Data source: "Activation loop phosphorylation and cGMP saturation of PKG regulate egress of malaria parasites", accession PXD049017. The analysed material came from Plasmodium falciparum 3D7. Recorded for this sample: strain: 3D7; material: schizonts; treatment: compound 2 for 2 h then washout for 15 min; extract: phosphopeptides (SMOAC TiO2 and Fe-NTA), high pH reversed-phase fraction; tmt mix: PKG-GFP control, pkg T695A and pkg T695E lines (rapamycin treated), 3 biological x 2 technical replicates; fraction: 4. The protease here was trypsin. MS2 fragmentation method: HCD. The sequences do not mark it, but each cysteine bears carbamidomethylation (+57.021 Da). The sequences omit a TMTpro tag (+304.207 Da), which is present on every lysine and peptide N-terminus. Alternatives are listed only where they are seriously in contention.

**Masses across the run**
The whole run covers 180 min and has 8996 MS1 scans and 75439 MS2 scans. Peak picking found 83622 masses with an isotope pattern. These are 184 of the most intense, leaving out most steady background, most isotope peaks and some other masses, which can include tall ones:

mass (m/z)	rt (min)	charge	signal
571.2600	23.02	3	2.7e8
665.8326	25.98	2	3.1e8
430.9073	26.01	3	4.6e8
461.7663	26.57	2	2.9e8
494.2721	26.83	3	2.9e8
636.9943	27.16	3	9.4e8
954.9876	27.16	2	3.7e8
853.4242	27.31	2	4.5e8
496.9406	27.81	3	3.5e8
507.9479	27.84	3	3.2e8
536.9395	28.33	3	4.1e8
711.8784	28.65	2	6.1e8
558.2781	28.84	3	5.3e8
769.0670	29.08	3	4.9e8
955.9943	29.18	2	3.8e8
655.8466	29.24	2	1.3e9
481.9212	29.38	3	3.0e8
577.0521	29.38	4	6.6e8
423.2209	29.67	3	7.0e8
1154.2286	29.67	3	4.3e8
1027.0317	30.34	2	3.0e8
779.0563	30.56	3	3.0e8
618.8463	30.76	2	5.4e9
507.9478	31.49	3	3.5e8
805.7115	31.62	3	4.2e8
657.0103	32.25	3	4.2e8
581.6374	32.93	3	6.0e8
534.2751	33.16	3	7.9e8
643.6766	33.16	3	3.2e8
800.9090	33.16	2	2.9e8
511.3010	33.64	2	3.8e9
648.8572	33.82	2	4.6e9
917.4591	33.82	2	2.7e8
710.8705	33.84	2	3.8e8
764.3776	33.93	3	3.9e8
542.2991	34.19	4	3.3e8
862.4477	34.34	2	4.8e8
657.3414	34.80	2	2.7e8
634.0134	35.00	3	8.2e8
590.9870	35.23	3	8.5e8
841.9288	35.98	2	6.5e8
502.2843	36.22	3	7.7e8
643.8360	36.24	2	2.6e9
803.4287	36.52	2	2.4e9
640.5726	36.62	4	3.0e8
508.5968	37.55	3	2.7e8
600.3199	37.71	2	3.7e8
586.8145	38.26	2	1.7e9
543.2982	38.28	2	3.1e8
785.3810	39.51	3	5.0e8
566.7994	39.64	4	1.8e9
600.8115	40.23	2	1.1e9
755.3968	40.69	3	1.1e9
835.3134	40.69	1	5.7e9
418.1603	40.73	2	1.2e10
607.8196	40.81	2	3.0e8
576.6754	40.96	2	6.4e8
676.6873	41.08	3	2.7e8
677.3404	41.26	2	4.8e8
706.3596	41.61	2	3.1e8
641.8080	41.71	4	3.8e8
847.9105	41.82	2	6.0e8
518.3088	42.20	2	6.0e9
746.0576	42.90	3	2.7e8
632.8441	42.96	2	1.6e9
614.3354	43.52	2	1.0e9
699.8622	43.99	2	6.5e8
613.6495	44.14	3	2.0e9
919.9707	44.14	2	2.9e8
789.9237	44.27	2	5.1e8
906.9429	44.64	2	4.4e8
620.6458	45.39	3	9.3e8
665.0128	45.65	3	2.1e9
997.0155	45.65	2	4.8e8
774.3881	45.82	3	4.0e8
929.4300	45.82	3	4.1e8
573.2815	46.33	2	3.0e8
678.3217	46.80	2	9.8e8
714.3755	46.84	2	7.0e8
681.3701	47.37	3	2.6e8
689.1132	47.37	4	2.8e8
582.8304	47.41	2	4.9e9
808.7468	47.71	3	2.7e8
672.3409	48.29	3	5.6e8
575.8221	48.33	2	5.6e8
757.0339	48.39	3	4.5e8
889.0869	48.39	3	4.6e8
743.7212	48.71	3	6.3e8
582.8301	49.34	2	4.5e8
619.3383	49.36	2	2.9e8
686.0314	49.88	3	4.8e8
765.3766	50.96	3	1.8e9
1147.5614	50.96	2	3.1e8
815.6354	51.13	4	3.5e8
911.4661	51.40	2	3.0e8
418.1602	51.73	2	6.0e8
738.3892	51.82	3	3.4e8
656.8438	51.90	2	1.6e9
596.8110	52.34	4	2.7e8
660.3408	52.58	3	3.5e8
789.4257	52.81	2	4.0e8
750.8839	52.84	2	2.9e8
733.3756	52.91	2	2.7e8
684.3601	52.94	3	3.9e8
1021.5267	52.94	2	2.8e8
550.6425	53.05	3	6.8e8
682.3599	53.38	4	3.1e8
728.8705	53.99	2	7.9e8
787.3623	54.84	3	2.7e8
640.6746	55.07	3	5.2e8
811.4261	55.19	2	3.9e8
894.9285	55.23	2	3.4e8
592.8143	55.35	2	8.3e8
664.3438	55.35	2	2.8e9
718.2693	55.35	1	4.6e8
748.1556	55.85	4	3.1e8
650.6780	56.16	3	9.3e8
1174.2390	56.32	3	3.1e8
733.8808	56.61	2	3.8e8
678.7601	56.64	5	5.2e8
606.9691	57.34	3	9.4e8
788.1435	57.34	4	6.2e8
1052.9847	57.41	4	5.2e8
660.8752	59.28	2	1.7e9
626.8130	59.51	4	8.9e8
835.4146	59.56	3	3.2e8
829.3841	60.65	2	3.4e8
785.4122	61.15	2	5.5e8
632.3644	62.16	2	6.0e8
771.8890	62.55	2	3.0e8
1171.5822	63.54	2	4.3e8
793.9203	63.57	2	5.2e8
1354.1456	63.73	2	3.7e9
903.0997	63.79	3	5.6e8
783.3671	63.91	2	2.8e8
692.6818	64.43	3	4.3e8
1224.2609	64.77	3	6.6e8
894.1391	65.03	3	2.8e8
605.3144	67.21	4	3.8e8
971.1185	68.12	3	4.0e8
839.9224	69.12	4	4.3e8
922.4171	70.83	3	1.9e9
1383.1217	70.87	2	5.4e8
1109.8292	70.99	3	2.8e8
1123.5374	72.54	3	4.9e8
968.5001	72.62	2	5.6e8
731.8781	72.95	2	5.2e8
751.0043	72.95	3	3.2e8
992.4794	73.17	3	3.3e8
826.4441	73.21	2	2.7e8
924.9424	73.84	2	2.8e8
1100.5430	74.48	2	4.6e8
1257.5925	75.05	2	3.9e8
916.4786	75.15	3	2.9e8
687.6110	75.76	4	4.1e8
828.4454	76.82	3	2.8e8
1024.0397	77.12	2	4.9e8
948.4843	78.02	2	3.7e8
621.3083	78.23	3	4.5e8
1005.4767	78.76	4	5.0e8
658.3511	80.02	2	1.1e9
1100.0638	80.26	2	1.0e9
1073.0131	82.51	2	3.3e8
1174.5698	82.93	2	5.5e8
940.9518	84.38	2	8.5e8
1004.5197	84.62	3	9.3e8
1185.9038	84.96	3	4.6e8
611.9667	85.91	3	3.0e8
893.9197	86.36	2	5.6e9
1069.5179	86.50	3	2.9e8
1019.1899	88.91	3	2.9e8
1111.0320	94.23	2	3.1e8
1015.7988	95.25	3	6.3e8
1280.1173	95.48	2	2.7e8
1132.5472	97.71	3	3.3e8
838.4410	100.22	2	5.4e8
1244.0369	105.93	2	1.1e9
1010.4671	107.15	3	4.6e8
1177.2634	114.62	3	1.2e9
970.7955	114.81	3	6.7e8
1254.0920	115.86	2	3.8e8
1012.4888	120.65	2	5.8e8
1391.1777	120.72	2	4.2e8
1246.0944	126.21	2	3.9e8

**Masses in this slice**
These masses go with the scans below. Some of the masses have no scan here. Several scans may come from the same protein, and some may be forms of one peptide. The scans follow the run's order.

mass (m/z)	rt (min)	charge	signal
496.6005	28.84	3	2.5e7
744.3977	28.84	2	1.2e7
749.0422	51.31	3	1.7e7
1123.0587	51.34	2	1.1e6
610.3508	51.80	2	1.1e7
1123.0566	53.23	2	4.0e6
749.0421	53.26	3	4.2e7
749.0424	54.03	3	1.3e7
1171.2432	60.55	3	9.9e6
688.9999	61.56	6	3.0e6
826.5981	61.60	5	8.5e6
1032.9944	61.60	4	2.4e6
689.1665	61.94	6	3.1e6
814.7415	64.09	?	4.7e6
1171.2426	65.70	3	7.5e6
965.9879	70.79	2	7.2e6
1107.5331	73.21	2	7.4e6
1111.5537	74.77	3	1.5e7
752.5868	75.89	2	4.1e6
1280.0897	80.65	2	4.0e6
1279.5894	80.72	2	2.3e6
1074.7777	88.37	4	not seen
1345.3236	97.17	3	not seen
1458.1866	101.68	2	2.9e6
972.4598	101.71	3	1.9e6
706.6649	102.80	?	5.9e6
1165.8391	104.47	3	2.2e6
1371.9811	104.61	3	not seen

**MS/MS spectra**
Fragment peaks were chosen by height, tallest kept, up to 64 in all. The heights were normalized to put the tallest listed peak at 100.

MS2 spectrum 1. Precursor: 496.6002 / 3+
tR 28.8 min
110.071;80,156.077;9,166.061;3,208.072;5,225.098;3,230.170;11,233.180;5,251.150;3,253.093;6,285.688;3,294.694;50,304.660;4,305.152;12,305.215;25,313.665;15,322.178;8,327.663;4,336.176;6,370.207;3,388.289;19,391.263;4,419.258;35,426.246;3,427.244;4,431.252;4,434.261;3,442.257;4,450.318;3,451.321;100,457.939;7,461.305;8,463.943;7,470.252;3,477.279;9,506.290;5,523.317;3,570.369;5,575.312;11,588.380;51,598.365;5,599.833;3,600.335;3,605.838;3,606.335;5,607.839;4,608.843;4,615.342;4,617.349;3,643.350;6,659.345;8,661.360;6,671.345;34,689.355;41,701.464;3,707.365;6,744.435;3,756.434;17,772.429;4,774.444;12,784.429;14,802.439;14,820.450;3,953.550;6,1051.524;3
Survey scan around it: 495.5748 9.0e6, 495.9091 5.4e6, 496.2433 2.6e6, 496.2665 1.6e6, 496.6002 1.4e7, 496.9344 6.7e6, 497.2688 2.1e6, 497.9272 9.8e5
Candidate: NSS(+79.97)NIHK
Estimated confidence: 0.95
Source protein: Protein transport protein SEC7, putative (PF3D7_1442900, Q8IL42)
Annotation: immonium H = 110.071; internal-IH = 251.150; y2²⁺ = 294.694; whole tag = 305.215; a1 = 391.263; b1 = 419.258; y1 = 451.321; parent-H3PO4³⁺ = 463.943; b6-H3PO4²⁺ = 470.252; b2 = 506.290; y2-H2O = 570.369; b3-H3PO4 = 575.312; y2 = 588.380; b4-H3PO4 = 689.355; y3 = 701.464; b5-H3PO4 = 802.439; y6-H2O = 1051.524

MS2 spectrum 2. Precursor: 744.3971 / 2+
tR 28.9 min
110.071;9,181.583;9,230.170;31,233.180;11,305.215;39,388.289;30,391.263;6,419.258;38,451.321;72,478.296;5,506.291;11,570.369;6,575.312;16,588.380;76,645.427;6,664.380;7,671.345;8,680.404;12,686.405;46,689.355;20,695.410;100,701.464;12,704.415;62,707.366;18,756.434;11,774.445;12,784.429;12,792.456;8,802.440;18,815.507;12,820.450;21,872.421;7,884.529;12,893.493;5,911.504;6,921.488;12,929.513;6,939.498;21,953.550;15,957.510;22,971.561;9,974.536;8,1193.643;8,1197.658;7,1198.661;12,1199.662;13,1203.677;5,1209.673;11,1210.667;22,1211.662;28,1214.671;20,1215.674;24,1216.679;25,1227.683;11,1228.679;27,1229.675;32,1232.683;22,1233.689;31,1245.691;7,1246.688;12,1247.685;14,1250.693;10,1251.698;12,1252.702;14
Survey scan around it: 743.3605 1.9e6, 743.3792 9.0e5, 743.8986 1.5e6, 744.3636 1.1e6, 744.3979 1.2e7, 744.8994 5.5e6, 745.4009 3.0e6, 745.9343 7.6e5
The same neutral mass as scan 1, at another charge and at about the same time. The peaks in common include scan 1's b1, b2, y1, y2 and y3.
Candidate: NSS(+79.97)NIHK
Estimated confidence: 0.99
Source protein: Protein transport protein SEC7, putative (PF3D7_1442900, Q8IL42)
Annotation: immonium H = 110.071; whole tag = 305.215; a1 = 391.263; b1 = 419.258; y1 = 451.321; a2 = 478.296; b2 = 506.291; y2-H2O = 570.369; b3-H3PO4 = 575.312; y2 = 588.380; b4-H3PO4 = 689.355; parent-H3PO4²⁺ = 695.410; y3 = 701.464; b5-H3PO4 = 802.440; y4 = 815.507; y5-H3PO4 = 884.529; b6-H3PO4 = 939.498; y6-H3PO4 = 971.561

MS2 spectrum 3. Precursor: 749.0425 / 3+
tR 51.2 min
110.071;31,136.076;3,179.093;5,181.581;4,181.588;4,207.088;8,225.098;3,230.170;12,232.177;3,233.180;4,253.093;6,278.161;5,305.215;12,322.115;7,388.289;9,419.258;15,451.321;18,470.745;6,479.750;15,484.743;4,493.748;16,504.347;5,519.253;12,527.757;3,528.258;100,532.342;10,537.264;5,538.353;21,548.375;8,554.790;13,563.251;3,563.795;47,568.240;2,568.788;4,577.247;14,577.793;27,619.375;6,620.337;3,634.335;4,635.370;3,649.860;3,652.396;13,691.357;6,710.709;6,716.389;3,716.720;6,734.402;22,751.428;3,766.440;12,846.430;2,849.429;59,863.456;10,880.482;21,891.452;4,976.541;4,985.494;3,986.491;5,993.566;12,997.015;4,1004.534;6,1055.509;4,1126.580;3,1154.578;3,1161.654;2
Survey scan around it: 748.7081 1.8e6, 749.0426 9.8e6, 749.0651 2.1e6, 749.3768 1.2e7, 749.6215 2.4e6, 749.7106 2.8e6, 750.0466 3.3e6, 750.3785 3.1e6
Candidate: NISDDHS(+79.97)VLNNNSK
Estimated confidence: 0.99
Source protein: Protein transport protein SEC7, putative (PF3D7_1442900, Q8IL42)
Annotation: immonium H = 110.071; internal-DH-CO = 225.098; internal-DH = 253.093; whole tag = 305.215; b1 = 419.258; y1 = 451.321; b6-H2O²⁺ = 484.743; b6²⁺ = 493.748; a2 = 504.347; b7-H3PO4²⁺ = 528.258; b2 = 532.342; y2 = 538.353; b7-H2O²⁺ = 568.240; b7²⁺ = 577.247; b8-H3PO4²⁺ = 577.793; b3 = 619.375; b9-H3PO4²⁺ = 634.335; y3-NH3 = 635.370; y9-H3PO4²⁺ = 649.860; y3 = 652.396; b10-H3PO4²⁺ = 691.357; parent-H3PO4³⁺ = 716.389; parent-H3PO4³⁺ isotope = 716.720; b4 = 734.402; y4 = 766.440; b5 = 849.429; y5-NH3 = 863.456; y5 = 880.482; y6-NH3 = 976.541; b6 = 986.491; y6 = 993.566; b7-H3PO4 = 1055.509; b8-H3PO4 = 1154.578; y8-H3PO4 = 1161.654

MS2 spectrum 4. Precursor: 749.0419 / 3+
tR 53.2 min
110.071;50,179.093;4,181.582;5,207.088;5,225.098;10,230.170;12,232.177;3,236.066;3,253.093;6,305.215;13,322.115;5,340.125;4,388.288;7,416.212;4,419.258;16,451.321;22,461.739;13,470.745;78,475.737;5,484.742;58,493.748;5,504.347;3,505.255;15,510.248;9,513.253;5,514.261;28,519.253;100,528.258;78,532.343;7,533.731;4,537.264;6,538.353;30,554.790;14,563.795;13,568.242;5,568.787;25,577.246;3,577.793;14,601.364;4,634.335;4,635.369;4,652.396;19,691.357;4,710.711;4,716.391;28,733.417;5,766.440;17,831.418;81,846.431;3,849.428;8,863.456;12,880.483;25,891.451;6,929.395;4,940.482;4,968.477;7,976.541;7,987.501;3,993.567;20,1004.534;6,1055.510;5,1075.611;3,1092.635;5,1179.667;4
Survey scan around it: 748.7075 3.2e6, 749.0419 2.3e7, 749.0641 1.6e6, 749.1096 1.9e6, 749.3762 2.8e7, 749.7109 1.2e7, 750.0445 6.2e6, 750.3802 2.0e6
The same precursor as scan 3, but 2 min later. A modification may sit on another residue here, which would move the fragments between the two sites. Recurring here: that scan's b2, b7²⁺, y1, y2, y3, y4, y5 and y6.
Candidate: NIS(+79.97)DDHSVLNNNSK
Estimated confidence: 0.99
Source protein: Protein transport protein SEC7, putative (PF3D7_1442900, Q8IL42)
Annotation: immonium H = 110.071; internal-HS-H2O = 207.088; internal-HS = 225.098; internal-DH = 253.093; whole tag = 305.215; internal-DHS-H2O = 322.115; internal-DHS = 340.125; b1 = 419.258; y1 = 451.321; b6-H3PO4²⁺ = 484.742; a2 = 504.347; b7-H3PO4²⁺ = 528.258; b2 = 532.343; b6²⁺ = 533.731; y2 = 538.353; b7-H2O²⁺ = 568.242; b7²⁺ = 577.246; b8-H3PO4²⁺ = 577.793; b3-H3PO4 = 601.364; b9-H3PO4²⁺ = 634.335; y3-NH3 = 635.369; y3 = 652.396; b10-H3PO4²⁺ = 691.357; y4 = 766.440; b5-H3PO4 = 831.418; y5-NH3 = 863.456; y5 = 880.483; b5 = 929.395; b6-H3PO4 = 968.477; y6-NH3 = 976.541; y6 = 993.567; b7-H3PO4 = 1055.510; y7-NH3 = 1075.611; y7 = 1092.635; y8 = 1179.667

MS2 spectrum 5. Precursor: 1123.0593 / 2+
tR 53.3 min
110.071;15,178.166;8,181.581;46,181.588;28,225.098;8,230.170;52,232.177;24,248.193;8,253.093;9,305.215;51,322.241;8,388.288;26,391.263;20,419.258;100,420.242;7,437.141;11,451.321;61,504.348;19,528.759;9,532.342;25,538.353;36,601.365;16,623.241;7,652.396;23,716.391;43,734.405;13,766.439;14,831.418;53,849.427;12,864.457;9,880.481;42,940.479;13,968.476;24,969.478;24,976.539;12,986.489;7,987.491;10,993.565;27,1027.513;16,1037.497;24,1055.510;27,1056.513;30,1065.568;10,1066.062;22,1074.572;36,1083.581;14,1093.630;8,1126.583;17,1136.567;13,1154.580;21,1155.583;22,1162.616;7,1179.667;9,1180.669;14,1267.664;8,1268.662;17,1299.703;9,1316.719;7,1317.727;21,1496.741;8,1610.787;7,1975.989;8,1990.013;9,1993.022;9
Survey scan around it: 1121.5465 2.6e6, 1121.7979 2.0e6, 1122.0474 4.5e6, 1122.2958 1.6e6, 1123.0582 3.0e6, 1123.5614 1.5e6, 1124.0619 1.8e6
The same neutral mass as scan 4, in a different charge state and at about the same time. A modification may sit on another residue here, which would move the fragments between the two sites. The peaks in common include that scan's b1, b2, y1, y2, y3, y4, y5 and y6.
Candidate: NISDDHS(+79.97)VLNNNSK
Estimated confidence: 0.55
Also possible: NIS(+79.97)DDHSVLNNNSK [0.40]
Same sequence; the site is what is uncertain.
Source protein: Protein transport protein SEC7, putative (PF3D7_1442900, Q8IL42)
Annotation (best match): immonium H = 110.071; internal-DH-CO = 225.098; internal-DH = 253.093; whole tag = 305.215; a1 = 391.263; b1 = 419.258; y1 = 451.321; a2 = 504.348; b2 = 532.342; y2 = 538.353; b3-H2O = 601.365; y3 = 652.396; b4-H2O = 716.391; b4 = 734.405; y4 = 766.439; b5-H2O = 831.418; b5 = 849.427; y5 = 880.481; b6-H2O = 968.476; b6-H2O isotope = 969.478; y6-NH3 = 976.539; b6 = 986.489; y6 = 993.565; b7-H3PO4 = 1055.510; b7-H3PO4 isotope = 1056.513; b8-H3PO4 = 1154.580; b8-H3PO4 isotope = 1155.583; b9-H3PO4 = 1267.664

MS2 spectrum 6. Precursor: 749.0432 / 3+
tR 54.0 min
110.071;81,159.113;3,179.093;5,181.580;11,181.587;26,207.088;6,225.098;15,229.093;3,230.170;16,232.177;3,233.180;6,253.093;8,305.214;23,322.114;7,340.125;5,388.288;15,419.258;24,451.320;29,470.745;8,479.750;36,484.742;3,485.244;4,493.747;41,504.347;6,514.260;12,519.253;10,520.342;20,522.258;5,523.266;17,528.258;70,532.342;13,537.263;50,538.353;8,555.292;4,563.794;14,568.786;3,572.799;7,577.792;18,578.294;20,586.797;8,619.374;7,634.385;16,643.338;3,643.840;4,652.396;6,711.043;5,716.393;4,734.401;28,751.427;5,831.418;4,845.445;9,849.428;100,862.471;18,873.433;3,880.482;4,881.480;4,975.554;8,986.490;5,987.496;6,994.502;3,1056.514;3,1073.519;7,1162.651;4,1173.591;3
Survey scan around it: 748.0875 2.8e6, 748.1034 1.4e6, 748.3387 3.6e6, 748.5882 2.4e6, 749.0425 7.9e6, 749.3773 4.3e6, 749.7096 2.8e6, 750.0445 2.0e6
Same precursor as scan 3, but 3 min later. Recurring here: that scan's b4, b5, b6, b6²⁺, y1, y2, y3 and y5.
Candidate: NISDDHS(+79.97)VLNNNSK
Estimated confidence: 0.85
Also possible: NISDDHSVLNNNS(+79.97)K [0.10]
Same sequence; the site is what is uncertain.
Source protein: Protein transport protein SEC7, putative (PF3D7_1442900, Q8IL42)
Annotation (best match): immonium H = 110.071; internal-DH-CO = 225.098; internal-NN = 229.093; internal-DH = 253.093; whole tag = 305.214; b1 = 419.258; y1 = 451.320; b6-H2O²⁺ = 484.742; b6²⁺ = 493.747; a2 = 504.347; y2-H2O = 520.342; b7-H3PO4²⁺ = 528.258; b2 = 532.342; y2 = 538.353; b8-H3PO4²⁺ = 577.792; b8-H3PO4²⁺ isotope = 578.294; b3 = 619.374; y3-H2O = 634.385; y3 = 652.396; b4 = 734.401; b5-H2O = 831.418; b5 = 849.428; y5-H2O = 862.471; y5 = 880.482; y6-H2O = 975.554; b6 = 986.490; b6 isotope = 987.496

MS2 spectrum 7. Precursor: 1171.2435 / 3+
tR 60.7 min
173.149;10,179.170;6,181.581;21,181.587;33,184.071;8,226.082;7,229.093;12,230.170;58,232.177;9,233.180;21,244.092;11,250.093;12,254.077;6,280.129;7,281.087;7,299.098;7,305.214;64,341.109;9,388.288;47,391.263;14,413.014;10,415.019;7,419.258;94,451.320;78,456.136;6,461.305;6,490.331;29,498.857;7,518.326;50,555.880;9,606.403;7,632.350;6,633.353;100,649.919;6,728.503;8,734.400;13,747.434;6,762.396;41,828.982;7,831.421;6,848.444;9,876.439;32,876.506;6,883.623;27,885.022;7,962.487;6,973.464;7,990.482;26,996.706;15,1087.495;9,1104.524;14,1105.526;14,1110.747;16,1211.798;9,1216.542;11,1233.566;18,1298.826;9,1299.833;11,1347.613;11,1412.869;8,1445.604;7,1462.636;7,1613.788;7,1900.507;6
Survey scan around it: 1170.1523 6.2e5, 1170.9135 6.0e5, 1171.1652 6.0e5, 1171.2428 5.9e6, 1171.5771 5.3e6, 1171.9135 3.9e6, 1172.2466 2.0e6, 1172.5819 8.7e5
Candidate: NVDENNNENDS(+79.97)NLNENSTNLKK
Estimated confidence: 0.99
Source protein: Protein transport protein SEC7, putative (PF3D7_1442900, Q8IL42)
Annotation: internal-EN-H2O = 226.082; internal-NN = 229.093; internal-EN = 244.092; whole tag = 305.214; a1 = 391.263; b1 = 419.258; y1 = 451.320; a2 = 490.331; y3²⁺ = 498.857; b2 = 518.326; y4²⁺ = 555.880; y5²⁺ = 606.403; b3 = 633.353; y6²⁺ = 649.919; a4 = 734.400; b4 = 762.396; a5 = 848.444; b5 = 876.439; y10-NH3²⁺ = 876.506; y2 = 883.623; y10²⁺ = 885.022; a6 = 962.487; b6-NH3 = 973.464; b6 = 990.482; y3 = 996.706; b7-NH3 = 1087.495; b7 = 1104.524; b7 isotope = 1105.526; y4 = 1110.747; y5 = 1211.798; b8-NH3 = 1216.542; b8 = 1233.566; y6 = 1298.826; y6 isotope = 1299.833; b9 = 1347.613; y7 = 1412.869; b10-NH3 = 1445.604; b10 = 1462.636

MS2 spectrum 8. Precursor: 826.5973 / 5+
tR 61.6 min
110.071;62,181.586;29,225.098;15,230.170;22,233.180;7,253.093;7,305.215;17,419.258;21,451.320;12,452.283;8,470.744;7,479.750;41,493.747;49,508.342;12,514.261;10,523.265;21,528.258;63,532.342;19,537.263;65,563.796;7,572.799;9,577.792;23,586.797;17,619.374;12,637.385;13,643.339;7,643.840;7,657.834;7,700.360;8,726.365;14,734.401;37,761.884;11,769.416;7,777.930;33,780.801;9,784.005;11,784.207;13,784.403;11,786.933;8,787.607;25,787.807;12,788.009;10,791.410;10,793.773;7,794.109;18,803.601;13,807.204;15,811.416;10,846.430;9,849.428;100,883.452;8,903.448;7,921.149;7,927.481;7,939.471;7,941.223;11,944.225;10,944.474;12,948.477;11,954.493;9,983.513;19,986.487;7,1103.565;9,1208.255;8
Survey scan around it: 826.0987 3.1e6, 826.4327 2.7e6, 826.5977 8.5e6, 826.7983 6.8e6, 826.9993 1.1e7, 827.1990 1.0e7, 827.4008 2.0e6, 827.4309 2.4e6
Relative to scan 6, this peptide measures about 1883.84 Da heavier. The peaks in common include scan 6's b1, b2, b3, b4, b5, b6, b6²⁺ and y1.
Candidate: NISDDHSVLNNNS(+79.97)KNS(+79.97)VAHYERNDEGK
Estimated confidence: 0.98
Source protein: Protein transport protein SEC7, putative (PF3D7_1442900, Q8IL42)
Annotation: immonium H = 110.071; internal-HS = 225.098; internal-DH = 253.093; whole tag = 305.215; b1 = 419.258; y1 = 451.320; b6²⁺ = 493.747; y2 = 508.342; b7-H2O²⁺ = 528.258; b2 = 532.342; b7²⁺ = 537.263; b8-H2O²⁺ = 577.792; b8²⁺ = 586.797; b3 = 619.374; y3 = 637.385; b9²⁺ = 643.339; b9²⁺ isotope = 643.840; y8²⁺ = 657.834; b10²⁺ = 700.360; y9²⁺ = 726.365; b4 = 734.401; y10²⁺ = 761.884; y11²⁺ = 811.416; b5 = 849.428; b6 = 986.487

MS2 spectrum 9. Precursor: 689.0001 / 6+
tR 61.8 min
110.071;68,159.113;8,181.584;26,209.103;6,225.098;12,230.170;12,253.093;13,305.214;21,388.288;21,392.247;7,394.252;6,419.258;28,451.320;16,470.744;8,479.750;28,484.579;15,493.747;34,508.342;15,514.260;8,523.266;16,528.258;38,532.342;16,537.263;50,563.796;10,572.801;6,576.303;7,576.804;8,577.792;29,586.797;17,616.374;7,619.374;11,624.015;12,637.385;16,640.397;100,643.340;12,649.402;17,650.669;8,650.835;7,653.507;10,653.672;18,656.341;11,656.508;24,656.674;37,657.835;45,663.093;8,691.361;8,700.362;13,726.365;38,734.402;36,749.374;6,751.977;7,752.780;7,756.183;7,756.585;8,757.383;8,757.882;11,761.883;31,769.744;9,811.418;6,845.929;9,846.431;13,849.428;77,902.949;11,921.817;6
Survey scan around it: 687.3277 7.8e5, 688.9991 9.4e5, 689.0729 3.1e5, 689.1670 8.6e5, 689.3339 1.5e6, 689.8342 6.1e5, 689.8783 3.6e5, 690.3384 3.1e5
The same neutral mass as scan 8, in a different charge state and at about the same time. The peaks in common include that scan's b10²⁺, y1, y2, y3, y8²⁺, y9²⁺, y10²⁺ and y11²⁺.
Candidate: NISDDHSVLNNNS(+79.97)KNS(+79.97)VAHYERNDEGK
Estimated confidence: 0.95
Source protein: Protein transport protein SEC7, putative (PF3D7_1442900, Q8IL42)
Annotation: immonium H = 110.071; internal-AH = 209.103; internal-HS = 225.098; internal-DH = 253.093; whole tag = 305.214; b1 = 419.258; y1 = 451.320; y9³⁺ = 484.579; b6²⁺ = 493.747; y2 = 508.342; b7-H2O²⁺ = 528.258; b2 = 532.342; b7²⁺ = 537.263; y7²⁺ = 576.303; y7²⁺ isotope = 576.804; b8-H2O²⁺ = 577.792; b8²⁺ = 586.797; b3 = 619.374; y3 = 637.385; b9²⁺ = 643.340; y8²⁺ = 657.835; b10-H2O²⁺ = 691.361; b10²⁺ = 700.362; y9²⁺ = 726.365; b4 = 734.402; b11²⁺ = 757.383; b11²⁺ isotope = 757.882; y10²⁺ = 761.883; y11²⁺ = 811.418; y12-H3PO4²⁺ = 845.929; y12-H3PO4²⁺ isotope = 846.431; b5 = 849.428; y13-H3PO4²⁺ = 902.949

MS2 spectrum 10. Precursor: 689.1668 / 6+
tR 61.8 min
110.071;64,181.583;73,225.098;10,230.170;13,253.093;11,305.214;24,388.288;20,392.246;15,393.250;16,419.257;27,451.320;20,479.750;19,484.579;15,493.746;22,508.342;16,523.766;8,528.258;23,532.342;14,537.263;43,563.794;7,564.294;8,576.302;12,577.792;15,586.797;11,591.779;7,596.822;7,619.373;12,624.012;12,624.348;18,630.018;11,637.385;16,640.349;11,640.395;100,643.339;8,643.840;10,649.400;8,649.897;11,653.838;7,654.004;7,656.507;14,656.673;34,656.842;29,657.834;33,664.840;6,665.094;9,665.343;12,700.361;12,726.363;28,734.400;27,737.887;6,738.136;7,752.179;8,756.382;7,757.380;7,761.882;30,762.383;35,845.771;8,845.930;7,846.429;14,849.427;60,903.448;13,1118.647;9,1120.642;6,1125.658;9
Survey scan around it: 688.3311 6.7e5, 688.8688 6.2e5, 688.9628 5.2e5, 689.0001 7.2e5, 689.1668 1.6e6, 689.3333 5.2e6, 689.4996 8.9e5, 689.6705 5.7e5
Candidate: NISDDHSVLNNNS(+79.97)KNS(+79.97)VAHYERNDEGK selected as M+1
Estimated confidence: 0.85
Also possible: NISDDHSVLNNNS(+79.97)KN(+0.98)S(+79.97)VAHYERNDEGK [0.05]
Either deamidation, or the instrument picked a heavier isotope.
Source protein: Protein transport protein SEC7, putative (PF3D7_1442900, Q8IL42)
Annotation (best match): immonium H = 110.071; internal-HS = 225.098; internal-DH = 253.093; whole tag = 305.214; b1 = 419.257; y1 = 451.320; y9³⁺ = 484.579; b6²⁺ = 493.746; y2 = 508.342; b7-H2O²⁺ = 528.258; b2 = 532.342; b7²⁺ = 537.263; y7²⁺ = 576.302; b8-H2O²⁺ = 577.792; b8²⁺ = 586.797; b3 = 619.373; y3 = 637.385; b9²⁺ = 643.339; b9²⁺ isotope = 643.840; y8²⁺ = 657.834; b10²⁺ = 700.361; y9²⁺ = 726.363; b4 = 734.400; b11²⁺ = 757.380; y10²⁺ = 761.882; y10²⁺ isotope = 762.383; y12-H3PO4²⁺ = 845.930; y12-H3PO4²⁺ isotope = 846.429; b5 = 849.427

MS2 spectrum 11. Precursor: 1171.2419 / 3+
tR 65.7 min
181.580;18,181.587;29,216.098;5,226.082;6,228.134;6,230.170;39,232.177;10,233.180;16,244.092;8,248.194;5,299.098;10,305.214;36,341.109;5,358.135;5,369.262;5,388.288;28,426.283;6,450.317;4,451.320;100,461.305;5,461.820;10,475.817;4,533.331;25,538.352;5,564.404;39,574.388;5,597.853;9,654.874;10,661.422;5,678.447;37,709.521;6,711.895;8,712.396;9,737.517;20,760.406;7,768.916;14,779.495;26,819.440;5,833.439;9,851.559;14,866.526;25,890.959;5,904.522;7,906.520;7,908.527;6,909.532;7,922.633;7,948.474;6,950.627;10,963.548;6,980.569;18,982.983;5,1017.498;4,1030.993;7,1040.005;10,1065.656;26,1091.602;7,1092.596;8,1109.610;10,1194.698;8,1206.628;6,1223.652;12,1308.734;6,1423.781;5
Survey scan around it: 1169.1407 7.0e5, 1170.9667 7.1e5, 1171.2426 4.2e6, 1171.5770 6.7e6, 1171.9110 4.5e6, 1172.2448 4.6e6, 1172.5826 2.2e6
Candidate: KNVDENNNENDS(+79.97)NLNENSTNLK
Estimated confidence: 0.99
Source protein: Protein transport protein SEC7, putative (PF3D7_1442900, Q8IL42)
Annotation: internal-TN = 216.098; internal-EN-H2O = 226.082; internal-NL = 228.134; internal-EN = 244.092; whole tag = 305.214; internal-ENN = 358.135; b1²⁺ = 369.262; b2²⁺ = 426.283; y1 = 451.320; b3²⁺ = 475.817; b4²⁺ = 533.331; y2 = 564.404; b5²⁺ = 597.853; b6²⁺ = 654.874; y3-NH3 = 661.422; y3 = 678.447; a1 = 709.521; b7²⁺ = 711.895; b7²⁺ isotope = 712.396; b1 = 737.517; b8-NH3²⁺ = 760.406; b8²⁺ = 768.916; y4 = 779.495; b9²⁺ = 833.439; b2 = 851.559; y5 = 866.526; a3 = 922.633; b3 = 950.627; y6-NH3 = 963.548; y6 = 980.569; b4 = 1065.656; y7-H2O = 1091.602; y7-H2O isotope = 1092.596; y7 = 1109.610; b5 = 1194.698; y8-NH3 = 1206.628; y8 = 1223.652; b6 = 1308.734

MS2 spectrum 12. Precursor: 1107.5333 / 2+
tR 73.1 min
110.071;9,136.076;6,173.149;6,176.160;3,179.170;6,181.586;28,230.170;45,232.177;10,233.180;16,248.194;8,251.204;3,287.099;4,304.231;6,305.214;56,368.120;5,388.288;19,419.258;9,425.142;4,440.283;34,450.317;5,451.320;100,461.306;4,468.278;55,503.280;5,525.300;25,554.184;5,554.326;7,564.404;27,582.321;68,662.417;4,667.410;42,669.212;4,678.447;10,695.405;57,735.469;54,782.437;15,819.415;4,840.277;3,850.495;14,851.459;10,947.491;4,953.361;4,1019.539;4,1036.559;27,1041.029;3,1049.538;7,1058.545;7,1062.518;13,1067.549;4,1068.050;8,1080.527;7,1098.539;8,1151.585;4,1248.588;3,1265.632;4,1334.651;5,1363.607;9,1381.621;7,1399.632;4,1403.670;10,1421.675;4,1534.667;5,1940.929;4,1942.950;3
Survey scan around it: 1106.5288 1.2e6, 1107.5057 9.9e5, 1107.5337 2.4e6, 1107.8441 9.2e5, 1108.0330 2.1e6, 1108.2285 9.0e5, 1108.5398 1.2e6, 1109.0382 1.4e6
Candidate: YGGISS(+79.97)NDGEDGNIK
Estimated confidence: 0.99
Source protein: Protein transport protein SEC7, putative (PF3D7_1442900, Q8IL42)
Annotation: immonium Y = 136.076; internal-NDG = 287.099; whole tag = 305.214; internal-ISS(+79.97) = 368.120; internal-GISS(+79.97) = 425.142; a1 = 440.283; y1 = 451.320; b1 = 468.278; b2 = 525.300; a3 = 554.326; y2 = 564.404; b3 = 582.321; a4 = 667.410; y3 = 678.447; b4 = 695.405; y4 = 735.469; b5 = 782.437; y5 = 850.495; b6-H3PO4 = 851.459; y7-NH3 = 1019.539; y7 = 1036.559; parent-H3PO4²⁺ = 1058.545; b8-H3PO4 = 1080.527; y8 = 1151.585; y9 = 1265.632; y10-H3PO4 = 1334.651; b11-H3PO4 = 1381.621; y11-H3PO4 = 1421.675

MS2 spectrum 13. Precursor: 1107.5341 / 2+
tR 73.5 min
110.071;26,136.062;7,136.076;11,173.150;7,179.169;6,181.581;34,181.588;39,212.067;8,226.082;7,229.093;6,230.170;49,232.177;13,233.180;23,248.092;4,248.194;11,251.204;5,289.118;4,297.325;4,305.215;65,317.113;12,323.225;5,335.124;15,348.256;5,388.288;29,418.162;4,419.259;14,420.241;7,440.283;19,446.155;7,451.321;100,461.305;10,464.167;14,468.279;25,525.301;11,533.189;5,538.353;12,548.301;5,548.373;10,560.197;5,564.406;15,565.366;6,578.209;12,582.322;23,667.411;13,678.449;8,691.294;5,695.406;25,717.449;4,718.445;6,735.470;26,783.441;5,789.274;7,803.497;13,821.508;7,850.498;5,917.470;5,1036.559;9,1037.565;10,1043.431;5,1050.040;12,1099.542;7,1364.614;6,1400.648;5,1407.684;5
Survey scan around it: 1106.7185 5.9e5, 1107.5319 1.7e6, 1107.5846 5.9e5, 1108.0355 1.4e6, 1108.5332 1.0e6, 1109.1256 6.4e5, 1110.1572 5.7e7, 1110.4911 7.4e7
The same precursor as scan 12 and at about the same time. A modification may sit on another residue here, which would move the fragments between the two sites. Shared peaks include that scan's b3, b4, y1, y2, y3, y4, y5 and y7.
Candidate: YGGIS(+79.97)SNDGEDGNIK
Estimated confidence: 0.55
Also possible: YGGISS(+79.97)NDGEDGNIK [0.40]
Same sequence; the site is what is uncertain.
Source protein: Protein transport protein SEC7, putative (PF3D7_1442900, Q8IL42)
Annotation (best match): immonium Y = 136.076; whole tag = 305.215; a1 = 440.283; y1 = 451.321; b1 = 468.279; b2 = 525.301; y2 = 564.406; b3 = 582.322; a4 = 667.411; y3 = 678.449; b4 = 695.406; y4-NH3 = 718.445; y4 = 735.470; y5 = 850.498; y7 = 1036.559; y7 isotope = 1037.565

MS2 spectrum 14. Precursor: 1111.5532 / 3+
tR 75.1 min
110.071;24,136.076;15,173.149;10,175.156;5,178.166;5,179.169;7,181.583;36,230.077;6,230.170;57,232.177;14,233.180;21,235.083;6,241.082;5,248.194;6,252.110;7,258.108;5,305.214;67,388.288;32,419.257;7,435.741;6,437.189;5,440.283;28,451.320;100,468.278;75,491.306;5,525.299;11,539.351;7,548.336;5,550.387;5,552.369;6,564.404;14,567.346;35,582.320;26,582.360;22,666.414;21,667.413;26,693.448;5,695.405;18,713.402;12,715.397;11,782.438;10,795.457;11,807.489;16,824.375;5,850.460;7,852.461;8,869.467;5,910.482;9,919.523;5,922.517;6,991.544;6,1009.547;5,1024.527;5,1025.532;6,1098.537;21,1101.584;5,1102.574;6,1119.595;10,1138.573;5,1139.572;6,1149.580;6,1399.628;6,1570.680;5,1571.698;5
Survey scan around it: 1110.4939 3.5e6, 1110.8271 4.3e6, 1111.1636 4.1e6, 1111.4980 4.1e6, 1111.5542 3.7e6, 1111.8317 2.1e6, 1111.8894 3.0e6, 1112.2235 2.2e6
Relative to scan 12, this peptide measures about 1118.59 Da heavier. The peaks in common include that scan's b1, b2, b3, b4, b5, y1 and y2.
Candidate: YGGISSNDGEDGNIKQS(+79.97)DNEIK
Estimated confidence: 0.99
Source protein: Protein transport protein SEC7, putative (PF3D7_1442900, Q8IL42)
Annotation: immonium Y = 136.076; whole tag = 305.214; a1 = 440.283; y1 = 451.320; b1 = 468.278; b2 = 525.299; y2 = 564.404; b3 = 582.320; a4 = 667.413; y3 = 693.448; b4 = 695.405; b5 = 782.438; y4 = 807.489; b6 = 869.467; y5 = 922.517; y6-H3PO4 = 991.544; b8 = 1098.537; y7-H3PO4 = 1119.595; b11 = 1399.628; b13 = 1570.680

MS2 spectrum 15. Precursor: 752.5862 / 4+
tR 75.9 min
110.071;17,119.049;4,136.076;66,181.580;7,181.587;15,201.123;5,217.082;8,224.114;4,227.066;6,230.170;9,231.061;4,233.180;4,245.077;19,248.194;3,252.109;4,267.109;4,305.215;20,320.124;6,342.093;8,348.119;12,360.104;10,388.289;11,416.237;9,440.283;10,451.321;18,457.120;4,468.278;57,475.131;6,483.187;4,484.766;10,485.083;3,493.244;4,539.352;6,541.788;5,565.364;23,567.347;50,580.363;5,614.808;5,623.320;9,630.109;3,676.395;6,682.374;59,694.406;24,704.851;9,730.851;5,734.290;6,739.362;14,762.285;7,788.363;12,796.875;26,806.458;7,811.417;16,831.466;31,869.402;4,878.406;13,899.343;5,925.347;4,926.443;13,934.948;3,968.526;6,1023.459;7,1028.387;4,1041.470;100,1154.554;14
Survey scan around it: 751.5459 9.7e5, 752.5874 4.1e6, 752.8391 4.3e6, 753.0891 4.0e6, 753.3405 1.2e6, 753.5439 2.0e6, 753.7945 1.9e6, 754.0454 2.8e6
Candidate: YVDEDDLYDS(+79.97)YYNHHENK
Estimated confidence: 0.99
Source protein: Protein transport protein SEC7, putative (PF3D7_1442900, Q8IL42)
Annotation: immonium H = 110.071; immonium Y = 136.076; internal-DE-CO = 217.082; internal-NH-CO = 224.114; internal-DE-H2O = 227.066; internal-DD = 231.061; internal-DE = 245.077; internal-NH = 252.109; internal-HE = 267.109; whole tag = 305.215; internal-DED-H2O = 342.093; internal-DED = 360.104; y4²⁺ = 416.237; a1 = 440.283; y1 = 451.321; b1 = 468.278; internal-DEDD = 475.131; y5²⁺ = 484.766; a2 = 539.352; y6²⁺ = 541.788; y2 = 565.364; b2 = 567.347; y7-NH3²⁺ = 614.808; y7²⁺ = 623.320; y3-H2O = 676.395; b3 = 682.374; y3 = 694.406; y8²⁺ = 704.851; y9-H3PO4²⁺ = 739.362; y10-H3PO4²⁺ = 796.875; b4 = 811.417; y4 = 831.466; y11-H3PO4²⁺ = 878.406; b5 = 926.443; y12-H3PO4²⁺ = 934.948; y5 = 968.526; b6-H2O = 1023.459; b6 = 1041.470; b7 = 1154.554

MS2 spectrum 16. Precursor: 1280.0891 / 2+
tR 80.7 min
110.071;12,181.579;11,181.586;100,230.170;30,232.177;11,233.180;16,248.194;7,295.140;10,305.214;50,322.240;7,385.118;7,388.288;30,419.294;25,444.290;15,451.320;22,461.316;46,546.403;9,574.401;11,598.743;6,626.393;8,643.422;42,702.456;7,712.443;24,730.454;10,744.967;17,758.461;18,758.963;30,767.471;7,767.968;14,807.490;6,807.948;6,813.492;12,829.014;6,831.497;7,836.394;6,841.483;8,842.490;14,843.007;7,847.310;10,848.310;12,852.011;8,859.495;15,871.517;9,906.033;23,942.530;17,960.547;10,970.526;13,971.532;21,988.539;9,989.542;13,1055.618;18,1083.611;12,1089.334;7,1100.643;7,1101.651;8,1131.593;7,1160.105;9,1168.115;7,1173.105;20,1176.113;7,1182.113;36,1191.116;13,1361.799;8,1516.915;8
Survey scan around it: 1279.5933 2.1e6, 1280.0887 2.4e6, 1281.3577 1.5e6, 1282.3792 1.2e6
Candidate: RLQEEQNEECDEY(+79.97)K selected as M+1
Estimated confidence: 0.60
Also possible: none of these [0.40]
Source protein: Protein transport protein SEC7, putative (PF3D7_1442900, Q8IL42), if the peptide is right
Annotation: whole tag = 305.214; y1 = 451.320; b1 = 461.316; a2 = 546.403; b2 = 574.401; b3 = 702.456; b4-H2O = 813.492; b4 = 831.497; b5-H2O = 942.530; b5 = 960.547

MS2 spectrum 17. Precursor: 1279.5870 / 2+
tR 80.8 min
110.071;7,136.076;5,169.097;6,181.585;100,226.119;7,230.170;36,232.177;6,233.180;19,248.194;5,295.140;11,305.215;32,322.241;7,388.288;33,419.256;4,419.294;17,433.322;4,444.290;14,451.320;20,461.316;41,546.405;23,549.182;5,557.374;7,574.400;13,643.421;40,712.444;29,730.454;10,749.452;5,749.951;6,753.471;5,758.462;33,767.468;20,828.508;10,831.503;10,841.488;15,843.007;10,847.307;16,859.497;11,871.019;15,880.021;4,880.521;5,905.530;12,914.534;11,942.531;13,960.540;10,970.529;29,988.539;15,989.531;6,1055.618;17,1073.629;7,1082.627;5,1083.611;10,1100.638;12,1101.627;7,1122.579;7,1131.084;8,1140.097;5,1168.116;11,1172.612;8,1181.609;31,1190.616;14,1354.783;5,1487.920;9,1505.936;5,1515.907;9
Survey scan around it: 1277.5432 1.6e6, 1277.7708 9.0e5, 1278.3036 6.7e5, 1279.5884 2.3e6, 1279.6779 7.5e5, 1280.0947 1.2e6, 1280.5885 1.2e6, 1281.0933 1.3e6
Candidate: RLQEEQNEECDEY(+79.97)K
Estimated confidence: 0.50
Also possible: none of these [0.50]
Source protein: Protein transport protein SEC7, putative (PF3D7_1442900, Q8IL42), if the peptide is right
Annotation: immonium Y = 136.076; whole tag = 305.215; a1 = 433.322; y1 = 451.320; b1 = 461.316; a2 = 546.405; b2-NH3 = 557.374; b2 = 574.400; b4 = 831.503; b5-H2O = 942.531; b5 = 960.540

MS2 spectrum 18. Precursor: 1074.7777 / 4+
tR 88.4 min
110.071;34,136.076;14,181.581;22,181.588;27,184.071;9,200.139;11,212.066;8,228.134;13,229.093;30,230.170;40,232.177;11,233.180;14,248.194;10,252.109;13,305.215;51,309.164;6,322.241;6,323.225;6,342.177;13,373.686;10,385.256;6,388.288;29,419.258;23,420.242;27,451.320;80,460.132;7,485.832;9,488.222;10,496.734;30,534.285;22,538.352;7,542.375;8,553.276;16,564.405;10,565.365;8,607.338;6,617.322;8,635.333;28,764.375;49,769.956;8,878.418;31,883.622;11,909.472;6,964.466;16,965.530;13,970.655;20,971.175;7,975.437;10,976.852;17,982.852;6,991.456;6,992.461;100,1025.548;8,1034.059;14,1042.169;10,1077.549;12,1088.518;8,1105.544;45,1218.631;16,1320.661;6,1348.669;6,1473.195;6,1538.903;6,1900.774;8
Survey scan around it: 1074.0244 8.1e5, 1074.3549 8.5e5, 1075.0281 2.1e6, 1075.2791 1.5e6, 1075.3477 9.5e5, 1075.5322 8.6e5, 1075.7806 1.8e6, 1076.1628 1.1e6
Candidate: DNTENNIINNIDDDNIHNNYT(+79.97)NEEISKK
Estimated confidence: 0.99
Source protein: Protein transport protein SEC7, putative (PF3D7_1442900, Q8IL42)
Annotation: immonium H = 110.071; immonium Y = 136.076; internal-NI-CO = 200.139; internal-NI = 228.134; internal-NN = 229.093; internal-HN = 252.109; whole tag = 305.215; internal-NNI = 342.177; b1 = 420.242; y1 = 451.320; internal-DDDN = 460.132; y3²⁺ = 485.832; b2 = 534.285; y4²⁺ = 542.375; a3 = 607.338; b3-H2O = 617.322; b3 = 635.333; b4 = 764.375; y8-H3PO4²⁺ = 769.956; b5 = 878.418; y2 = 883.622; a6 = 964.466; y11-H3PO4²⁺ = 965.530; y3 = 970.655; b6-NH3 = 975.437; b6 = 992.461; y12-H3PO4²⁺ = 1034.059; a7 = 1077.549; b7-NH3 = 1088.518; b7 = 1105.544; b8 = 1218.631; y8-H3PO4 = 1538.903

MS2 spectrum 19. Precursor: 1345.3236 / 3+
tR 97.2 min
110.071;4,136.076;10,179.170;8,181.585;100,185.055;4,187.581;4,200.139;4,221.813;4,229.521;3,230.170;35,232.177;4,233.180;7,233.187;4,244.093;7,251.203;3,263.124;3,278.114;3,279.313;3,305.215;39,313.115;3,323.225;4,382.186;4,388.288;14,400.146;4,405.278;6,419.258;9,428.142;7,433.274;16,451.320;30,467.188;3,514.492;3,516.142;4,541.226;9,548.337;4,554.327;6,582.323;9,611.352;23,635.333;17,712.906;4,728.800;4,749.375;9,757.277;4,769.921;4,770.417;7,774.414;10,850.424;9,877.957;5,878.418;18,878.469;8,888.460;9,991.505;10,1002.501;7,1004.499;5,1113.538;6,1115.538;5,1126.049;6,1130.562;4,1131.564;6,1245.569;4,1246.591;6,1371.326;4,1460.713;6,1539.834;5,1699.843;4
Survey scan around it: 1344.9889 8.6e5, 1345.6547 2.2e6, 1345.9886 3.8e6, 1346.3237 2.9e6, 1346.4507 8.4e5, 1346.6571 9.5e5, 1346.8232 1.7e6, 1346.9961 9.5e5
Candidate: QSDNEIKDSEPSS(+79.97)ENLLTLDQNNYCK
Estimated confidence: 0.55
Also possible: QSDNEIKDSEPS(+79.97)SENLLTLDQNNYCK [0.35]; QSDNEIKDSEPSSENLLT(+79.97)LDQNNYCK [0.05]
Same sequence; the site is what is uncertain.
Source protein: Protein transport protein SEC7, putative (PF3D7_1442900, Q8IL42)
Annotation (best match): immonium Y = 136.076; whole tag = 305.215; a1 = 405.278; b1 = 433.274; y1 = 451.320; y2 = 611.352; b3 = 635.333; b4 = 749.375; b8²⁺ = 769.921; b8²⁺ isotope = 770.417; y3 = 774.414; a5 = 850.424; b10²⁺ = 877.957; b5 = 878.418; y4 = 888.460; b6 = 991.505; y5 = 1002.501; y6-NH3 = 1113.538; b15-H3PO4²⁺ = 1126.049; y6 = 1130.562; y6 isotope = 1131.564

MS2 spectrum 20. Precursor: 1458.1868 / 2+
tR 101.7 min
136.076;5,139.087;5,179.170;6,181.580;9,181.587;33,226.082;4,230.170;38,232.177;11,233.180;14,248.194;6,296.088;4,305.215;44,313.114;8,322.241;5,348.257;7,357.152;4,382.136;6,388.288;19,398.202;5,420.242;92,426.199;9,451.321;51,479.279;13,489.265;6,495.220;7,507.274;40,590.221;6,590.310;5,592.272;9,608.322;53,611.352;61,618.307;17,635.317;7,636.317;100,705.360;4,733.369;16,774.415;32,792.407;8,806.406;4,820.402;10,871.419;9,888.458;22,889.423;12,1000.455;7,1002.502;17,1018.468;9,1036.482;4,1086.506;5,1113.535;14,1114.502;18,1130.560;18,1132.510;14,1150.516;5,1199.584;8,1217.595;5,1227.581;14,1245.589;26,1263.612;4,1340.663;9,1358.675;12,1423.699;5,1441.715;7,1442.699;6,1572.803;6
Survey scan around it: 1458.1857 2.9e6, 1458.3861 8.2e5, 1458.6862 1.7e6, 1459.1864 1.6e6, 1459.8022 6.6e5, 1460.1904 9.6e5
Candidate: DSEPSSENLLT(+79.97)LDQNNYCK
Estimated confidence: 0.90
Also possible: DSEPSS(+79.97)ENLLTLDQNNYCK [0.05]
Same sequence; the site is what is uncertain.
Source protein: Protein transport protein SEC7, putative (PF3D7_1442900, Q8IL42)
Annotation (best match): immonium Y = 136.076; whole tag = 305.215; internal-QNN = 357.152; b1 = 420.242; y1 = 451.321; a2 = 479.279; b2-H2O = 489.265; b2 = 507.274; a3 = 608.322; y2 = 611.352; b3-H2O = 618.307; b3 = 636.317; b4 = 733.369; y3 = 774.415; a5 = 792.407; b5 = 820.402; y4 = 888.458; b6-H2O = 889.423; y5 = 1002.502; b7-H2O = 1018.468; b7 = 1036.482; y6-NH3 = 1113.535; y6 = 1130.560; b8-H2O = 1132.510; b8 = 1150.516; y18-H3PO4²⁺ = 1199.584; y7-H2O = 1227.581; y7 = 1245.589; b9 = 1263.612; y8-H2O = 1340.663; y8 = 1358.675; y9-H3PO4 = 1441.715; b12-H3PO4 = 1572.803

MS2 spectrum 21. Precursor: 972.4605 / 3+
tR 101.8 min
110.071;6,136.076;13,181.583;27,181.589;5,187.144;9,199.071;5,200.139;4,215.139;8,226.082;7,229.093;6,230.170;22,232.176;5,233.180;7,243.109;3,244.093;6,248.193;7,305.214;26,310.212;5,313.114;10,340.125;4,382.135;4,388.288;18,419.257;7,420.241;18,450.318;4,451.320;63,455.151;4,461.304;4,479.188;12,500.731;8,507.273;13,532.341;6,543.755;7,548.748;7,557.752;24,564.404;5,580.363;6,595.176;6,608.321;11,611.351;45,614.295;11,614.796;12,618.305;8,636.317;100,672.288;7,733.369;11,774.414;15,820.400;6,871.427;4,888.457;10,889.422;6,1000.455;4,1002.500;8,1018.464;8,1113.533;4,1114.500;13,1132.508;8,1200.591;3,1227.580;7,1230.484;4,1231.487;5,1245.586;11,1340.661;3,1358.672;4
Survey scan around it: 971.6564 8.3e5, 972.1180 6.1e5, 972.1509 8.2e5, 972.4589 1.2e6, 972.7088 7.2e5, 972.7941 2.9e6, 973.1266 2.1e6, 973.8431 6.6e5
Same neutral mass as scan 20, at another charge and at about the same time. A modification may sit on another residue here, which would move the fragments between the two sites. Shared peaks include scan 20's b5, y1, y2, y3, y4, y5, y7 and y8.
Candidate: DSEPSS(+79.97)ENLLTLDQNNYCK
Estimated confidence: 0.95
Source protein: Protein transport protein SEC7, putative (PF3D7_1442900, Q8IL42)
Annotation: immonium Y = 136.076; internal-LT-CO = 187.144; internal-LT = 215.139; internal-EN-H2O = 226.082; internal-NN = 229.093; internal-QN = 243.109; internal-EN = 244.093; whole tag = 305.214; b1 = 420.241; y1 = 451.320; b2 = 507.273; internal-PSS(+79.97)EN = 595.176; a3 = 608.321; y2 = 611.351; y7-H2O²⁺ = 614.295; y7-H2O²⁺ isotope = 614.796; b3-H2O = 618.305; b3 = 636.317; b4 = 733.369; y3 = 774.414; b5 = 820.400; y4-NH3 = 871.427; y4 = 888.457; b6-H3PO4 = 889.422; y5 = 1002.500; b7-H3PO4 = 1018.464; y6-NH3 = 1113.533; b8-H3PO4 = 1132.508; y7-H2O = 1227.580; b8 = 1230.484; b8 isotope = 1231.487; y7 = 1245.586; y8-H2O = 1340.661; y8 = 1358.672

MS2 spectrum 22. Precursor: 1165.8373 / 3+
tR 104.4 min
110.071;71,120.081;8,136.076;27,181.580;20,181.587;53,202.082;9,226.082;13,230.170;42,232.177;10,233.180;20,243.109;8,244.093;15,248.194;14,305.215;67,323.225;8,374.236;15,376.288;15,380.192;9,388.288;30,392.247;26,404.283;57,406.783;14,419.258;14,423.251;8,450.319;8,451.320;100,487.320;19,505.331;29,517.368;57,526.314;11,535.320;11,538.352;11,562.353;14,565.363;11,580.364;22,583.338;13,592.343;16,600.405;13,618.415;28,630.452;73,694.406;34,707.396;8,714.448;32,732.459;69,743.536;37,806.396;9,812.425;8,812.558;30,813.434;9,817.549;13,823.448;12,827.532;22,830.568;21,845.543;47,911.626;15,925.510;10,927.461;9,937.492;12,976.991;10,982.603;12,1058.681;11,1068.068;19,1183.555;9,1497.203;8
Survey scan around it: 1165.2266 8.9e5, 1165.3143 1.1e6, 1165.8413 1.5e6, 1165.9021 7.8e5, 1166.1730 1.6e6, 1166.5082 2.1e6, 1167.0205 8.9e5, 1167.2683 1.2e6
Candidate: SLINIHS(+79.97)NFTTEES(+79.97)CDDMNENEK
Estimated confidence: 0.50
Also possible: SLINIHS(+79.97)NFTT(+79.97)EESCDDMNENEK [0.25]; SLINIHSNFT(+79.97)TEES(+79.97)CDDMNENEK [0.10]; SLINIHSNFT(+79.97)T(+79.97)EESCDDMNENEK [0.05]
Same sequence; the site is what is uncertain.
Source protein: Protein transport protein SEC7, putative (PF3D7_1442900, Q8IL42)
Annotation (best match): immonium H = 110.071; immonium F = 120.081; internal-NE-H2O = 226.082; internal-NE = 244.093; whole tag = 305.215; b1 = 392.247; y1 = 451.320; b2-H2O = 487.320; b2 = 505.331; b7-H3PO4²⁺ = 526.314; y2-H2O = 562.353; y2 = 580.364; b8-H3PO4²⁺ = 583.338; b3-H2O = 600.405; b3 = 618.415; y3 = 694.406; b10-H3PO4²⁺ = 707.396; b4-H2O = 714.448; b4 = 732.459; a5 = 817.549; y4 = 823.448; b5-H2O = 827.532; b5 = 845.543; y5 = 937.492; b6 = 982.603; y7 = 1183.555

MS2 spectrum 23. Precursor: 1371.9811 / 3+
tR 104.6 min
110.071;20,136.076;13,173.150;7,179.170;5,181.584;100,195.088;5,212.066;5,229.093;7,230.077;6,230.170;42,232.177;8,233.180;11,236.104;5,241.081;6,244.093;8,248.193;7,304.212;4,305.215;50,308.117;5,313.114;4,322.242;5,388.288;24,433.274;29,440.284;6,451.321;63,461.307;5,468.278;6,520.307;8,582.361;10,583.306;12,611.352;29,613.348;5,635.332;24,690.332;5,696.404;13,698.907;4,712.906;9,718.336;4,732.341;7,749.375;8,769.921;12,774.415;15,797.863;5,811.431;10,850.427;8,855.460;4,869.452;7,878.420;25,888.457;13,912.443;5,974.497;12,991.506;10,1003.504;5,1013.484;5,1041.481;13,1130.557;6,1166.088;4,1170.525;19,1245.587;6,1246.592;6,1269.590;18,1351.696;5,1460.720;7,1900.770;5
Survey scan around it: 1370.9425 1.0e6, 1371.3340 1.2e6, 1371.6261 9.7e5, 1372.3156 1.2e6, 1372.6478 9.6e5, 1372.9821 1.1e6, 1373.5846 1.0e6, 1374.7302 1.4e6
Candidate: QSDNEIKDS(+79.97)EPS(+79.97)SENLLTLDQNNYCK
Estimated confidence: 0.25
Also possible: QSDNEIKDS(+79.97)EPSS(+79.97)ENLLTLDQNNYCK [0.20]; QSDNEIKDSEPS(+79.97)S(+79.97)ENLLTLDQNNYCK [0.20]; QSDNEIKDSEPSS(+79.97)ENLLT(+79.97)LDQNNYCK [0.10]; none of these [0.25]
Same sequence; the site is what is uncertain.
Source protein: Protein transport protein SEC7, putative (PF3D7_1442900, Q8IL42), if the peptide is right
Annotation (best match): immonium Y = 136.076; whole tag = 305.215; b1 = 433.274; y1 = 451.321; b2 = 520.307; y2 = 611.352; b3 = 635.332; b4 = 749.375; b8²⁺ = 769.921; y3 = 774.415; a5 = 850.427; b5 = 878.420; y4 = 888.457; b6 = 991.506; y6 = 1130.557; y7 = 1245.587; y7 isotope = 1246.592

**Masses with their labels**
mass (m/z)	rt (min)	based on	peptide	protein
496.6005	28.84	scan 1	NSS(+79.97)NIHK	Protein transport protein SEC7, putative (Q8IL42)
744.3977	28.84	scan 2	NSS(+79.97)NIHK	Protein transport protein SEC7, putative (Q8IL42)
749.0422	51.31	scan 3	NISDDHS(+79.97)VLNNNSK	Protein transport protein SEC7, putative (Q8IL42)
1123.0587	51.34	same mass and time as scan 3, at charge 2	NISDDHS(+79.97)VLNNNSK	Protein transport protein SEC7, putative (Q8IL42)
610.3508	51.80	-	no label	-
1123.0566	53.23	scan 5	NISDDHS(+79.97)VLNNNSK (site uncertain)	Protein transport protein SEC7, putative (Q8IL42)
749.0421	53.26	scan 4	NIS(+79.97)DDHSVLNNNSK	Protein transport protein SEC7, putative (Q8IL42)
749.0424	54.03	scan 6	NISDDHS(+79.97)VLNNNSK (site uncertain)	Protein transport protein SEC7, putative (Q8IL42)
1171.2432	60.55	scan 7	NVDENNNENDS(+79.97)NLNENSTNLKK	Protein transport protein SEC7, putative (Q8IL42)
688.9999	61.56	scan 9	NISDDHSVLNNNS(+79.97)KNS(+79.97)VAHYERNDEGK	Protein transport protein SEC7, putative (Q8IL42)
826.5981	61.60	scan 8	NISDDHSVLNNNS(+79.97)KNS(+79.97)VAHYERNDEGK	Protein transport protein SEC7, putative (Q8IL42)
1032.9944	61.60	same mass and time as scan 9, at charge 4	NISDDHSVLNNNS(+79.97)KNS(+79.97)VAHYERNDEGK	Protein transport protein SEC7, putative (Q8IL42)
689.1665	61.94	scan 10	NISDDHSVLNNNS(+79.97)KNS(+79.97)VAHYERNDEGK selected as M+1	Protein transport protein SEC7, putative (Q8IL42)
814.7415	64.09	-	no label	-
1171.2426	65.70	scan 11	KNVDENNNENDS(+79.97)NLNENSTNLK	Protein transport protein SEC7, putative (Q8IL42)
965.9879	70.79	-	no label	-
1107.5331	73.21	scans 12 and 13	YGGISS(+79.97)NDGEDGNIK	Protein transport protein SEC7, putative (Q8IL42)
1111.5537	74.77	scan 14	YGGISSNDGEDGNIKQS(+79.97)DNEIK	Protein transport protein SEC7, putative (Q8IL42)
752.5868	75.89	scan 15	YVDEDDLYDS(+79.97)YYNHHENK	Protein transport protein SEC7, putative (Q8IL42)
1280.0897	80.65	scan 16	RLQEEQNEECDEY(+79.97)K selected as M+1 (uncertain)	Protein transport protein SEC7, putative (Q8IL42), if the peptide is right
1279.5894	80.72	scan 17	RLQEEQNEECDEY(+79.97)K (only a guess)	Protein transport protein SEC7, putative (Q8IL42), if the peptide is right
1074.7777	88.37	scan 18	DNTENNIINNIDDDNIHNNYT(+79.97)NEEISKK	Protein transport protein SEC7, putative (Q8IL42)
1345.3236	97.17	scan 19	QSDNEIKDSEPSS(+79.97)ENLLTLDQNNYCK (site uncertain)	Protein transport protein SEC7, putative (Q8IL42)
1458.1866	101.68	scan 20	DSEPSSENLLT(+79.97)LDQNNYCK (site uncertain)	Protein transport protein SEC7, putative (Q8IL42)
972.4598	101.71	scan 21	DSEPSS(+79.97)ENLLTLDQNNYCK	Protein transport protein SEC7, putative (Q8IL42)
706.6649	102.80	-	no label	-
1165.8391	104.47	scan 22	SLINIHS(+79.97)NFTTEES(+79.97)CDDMNENEK (site uncertain)	Protein transport protein SEC7, putative (Q8IL42)
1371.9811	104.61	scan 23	QSDNEIKDS(+79.97)EPS(+79.97)SENLLTLDQNNYCK (only a guess)	Protein transport protein SEC7, putative (Q8IL42), if the peptide is right

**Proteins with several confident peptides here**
- Scans 1, 2, 3, 4, 5, 6, 7, 8, 9, 10, 11, 12, 13, 14, 15, 18, 19, 20, 21 and 22: 12 peptides of Protein transport protein SEC7, putative (PF3D7_1442900, Q8IL42). These scans cover residues 1023-1045, 1116-1149, 1155-1182, 1379-1401, 2205-2222 and 2832-2872 of its 3384 residues. Scans 16, 17 and 23 may belong here too.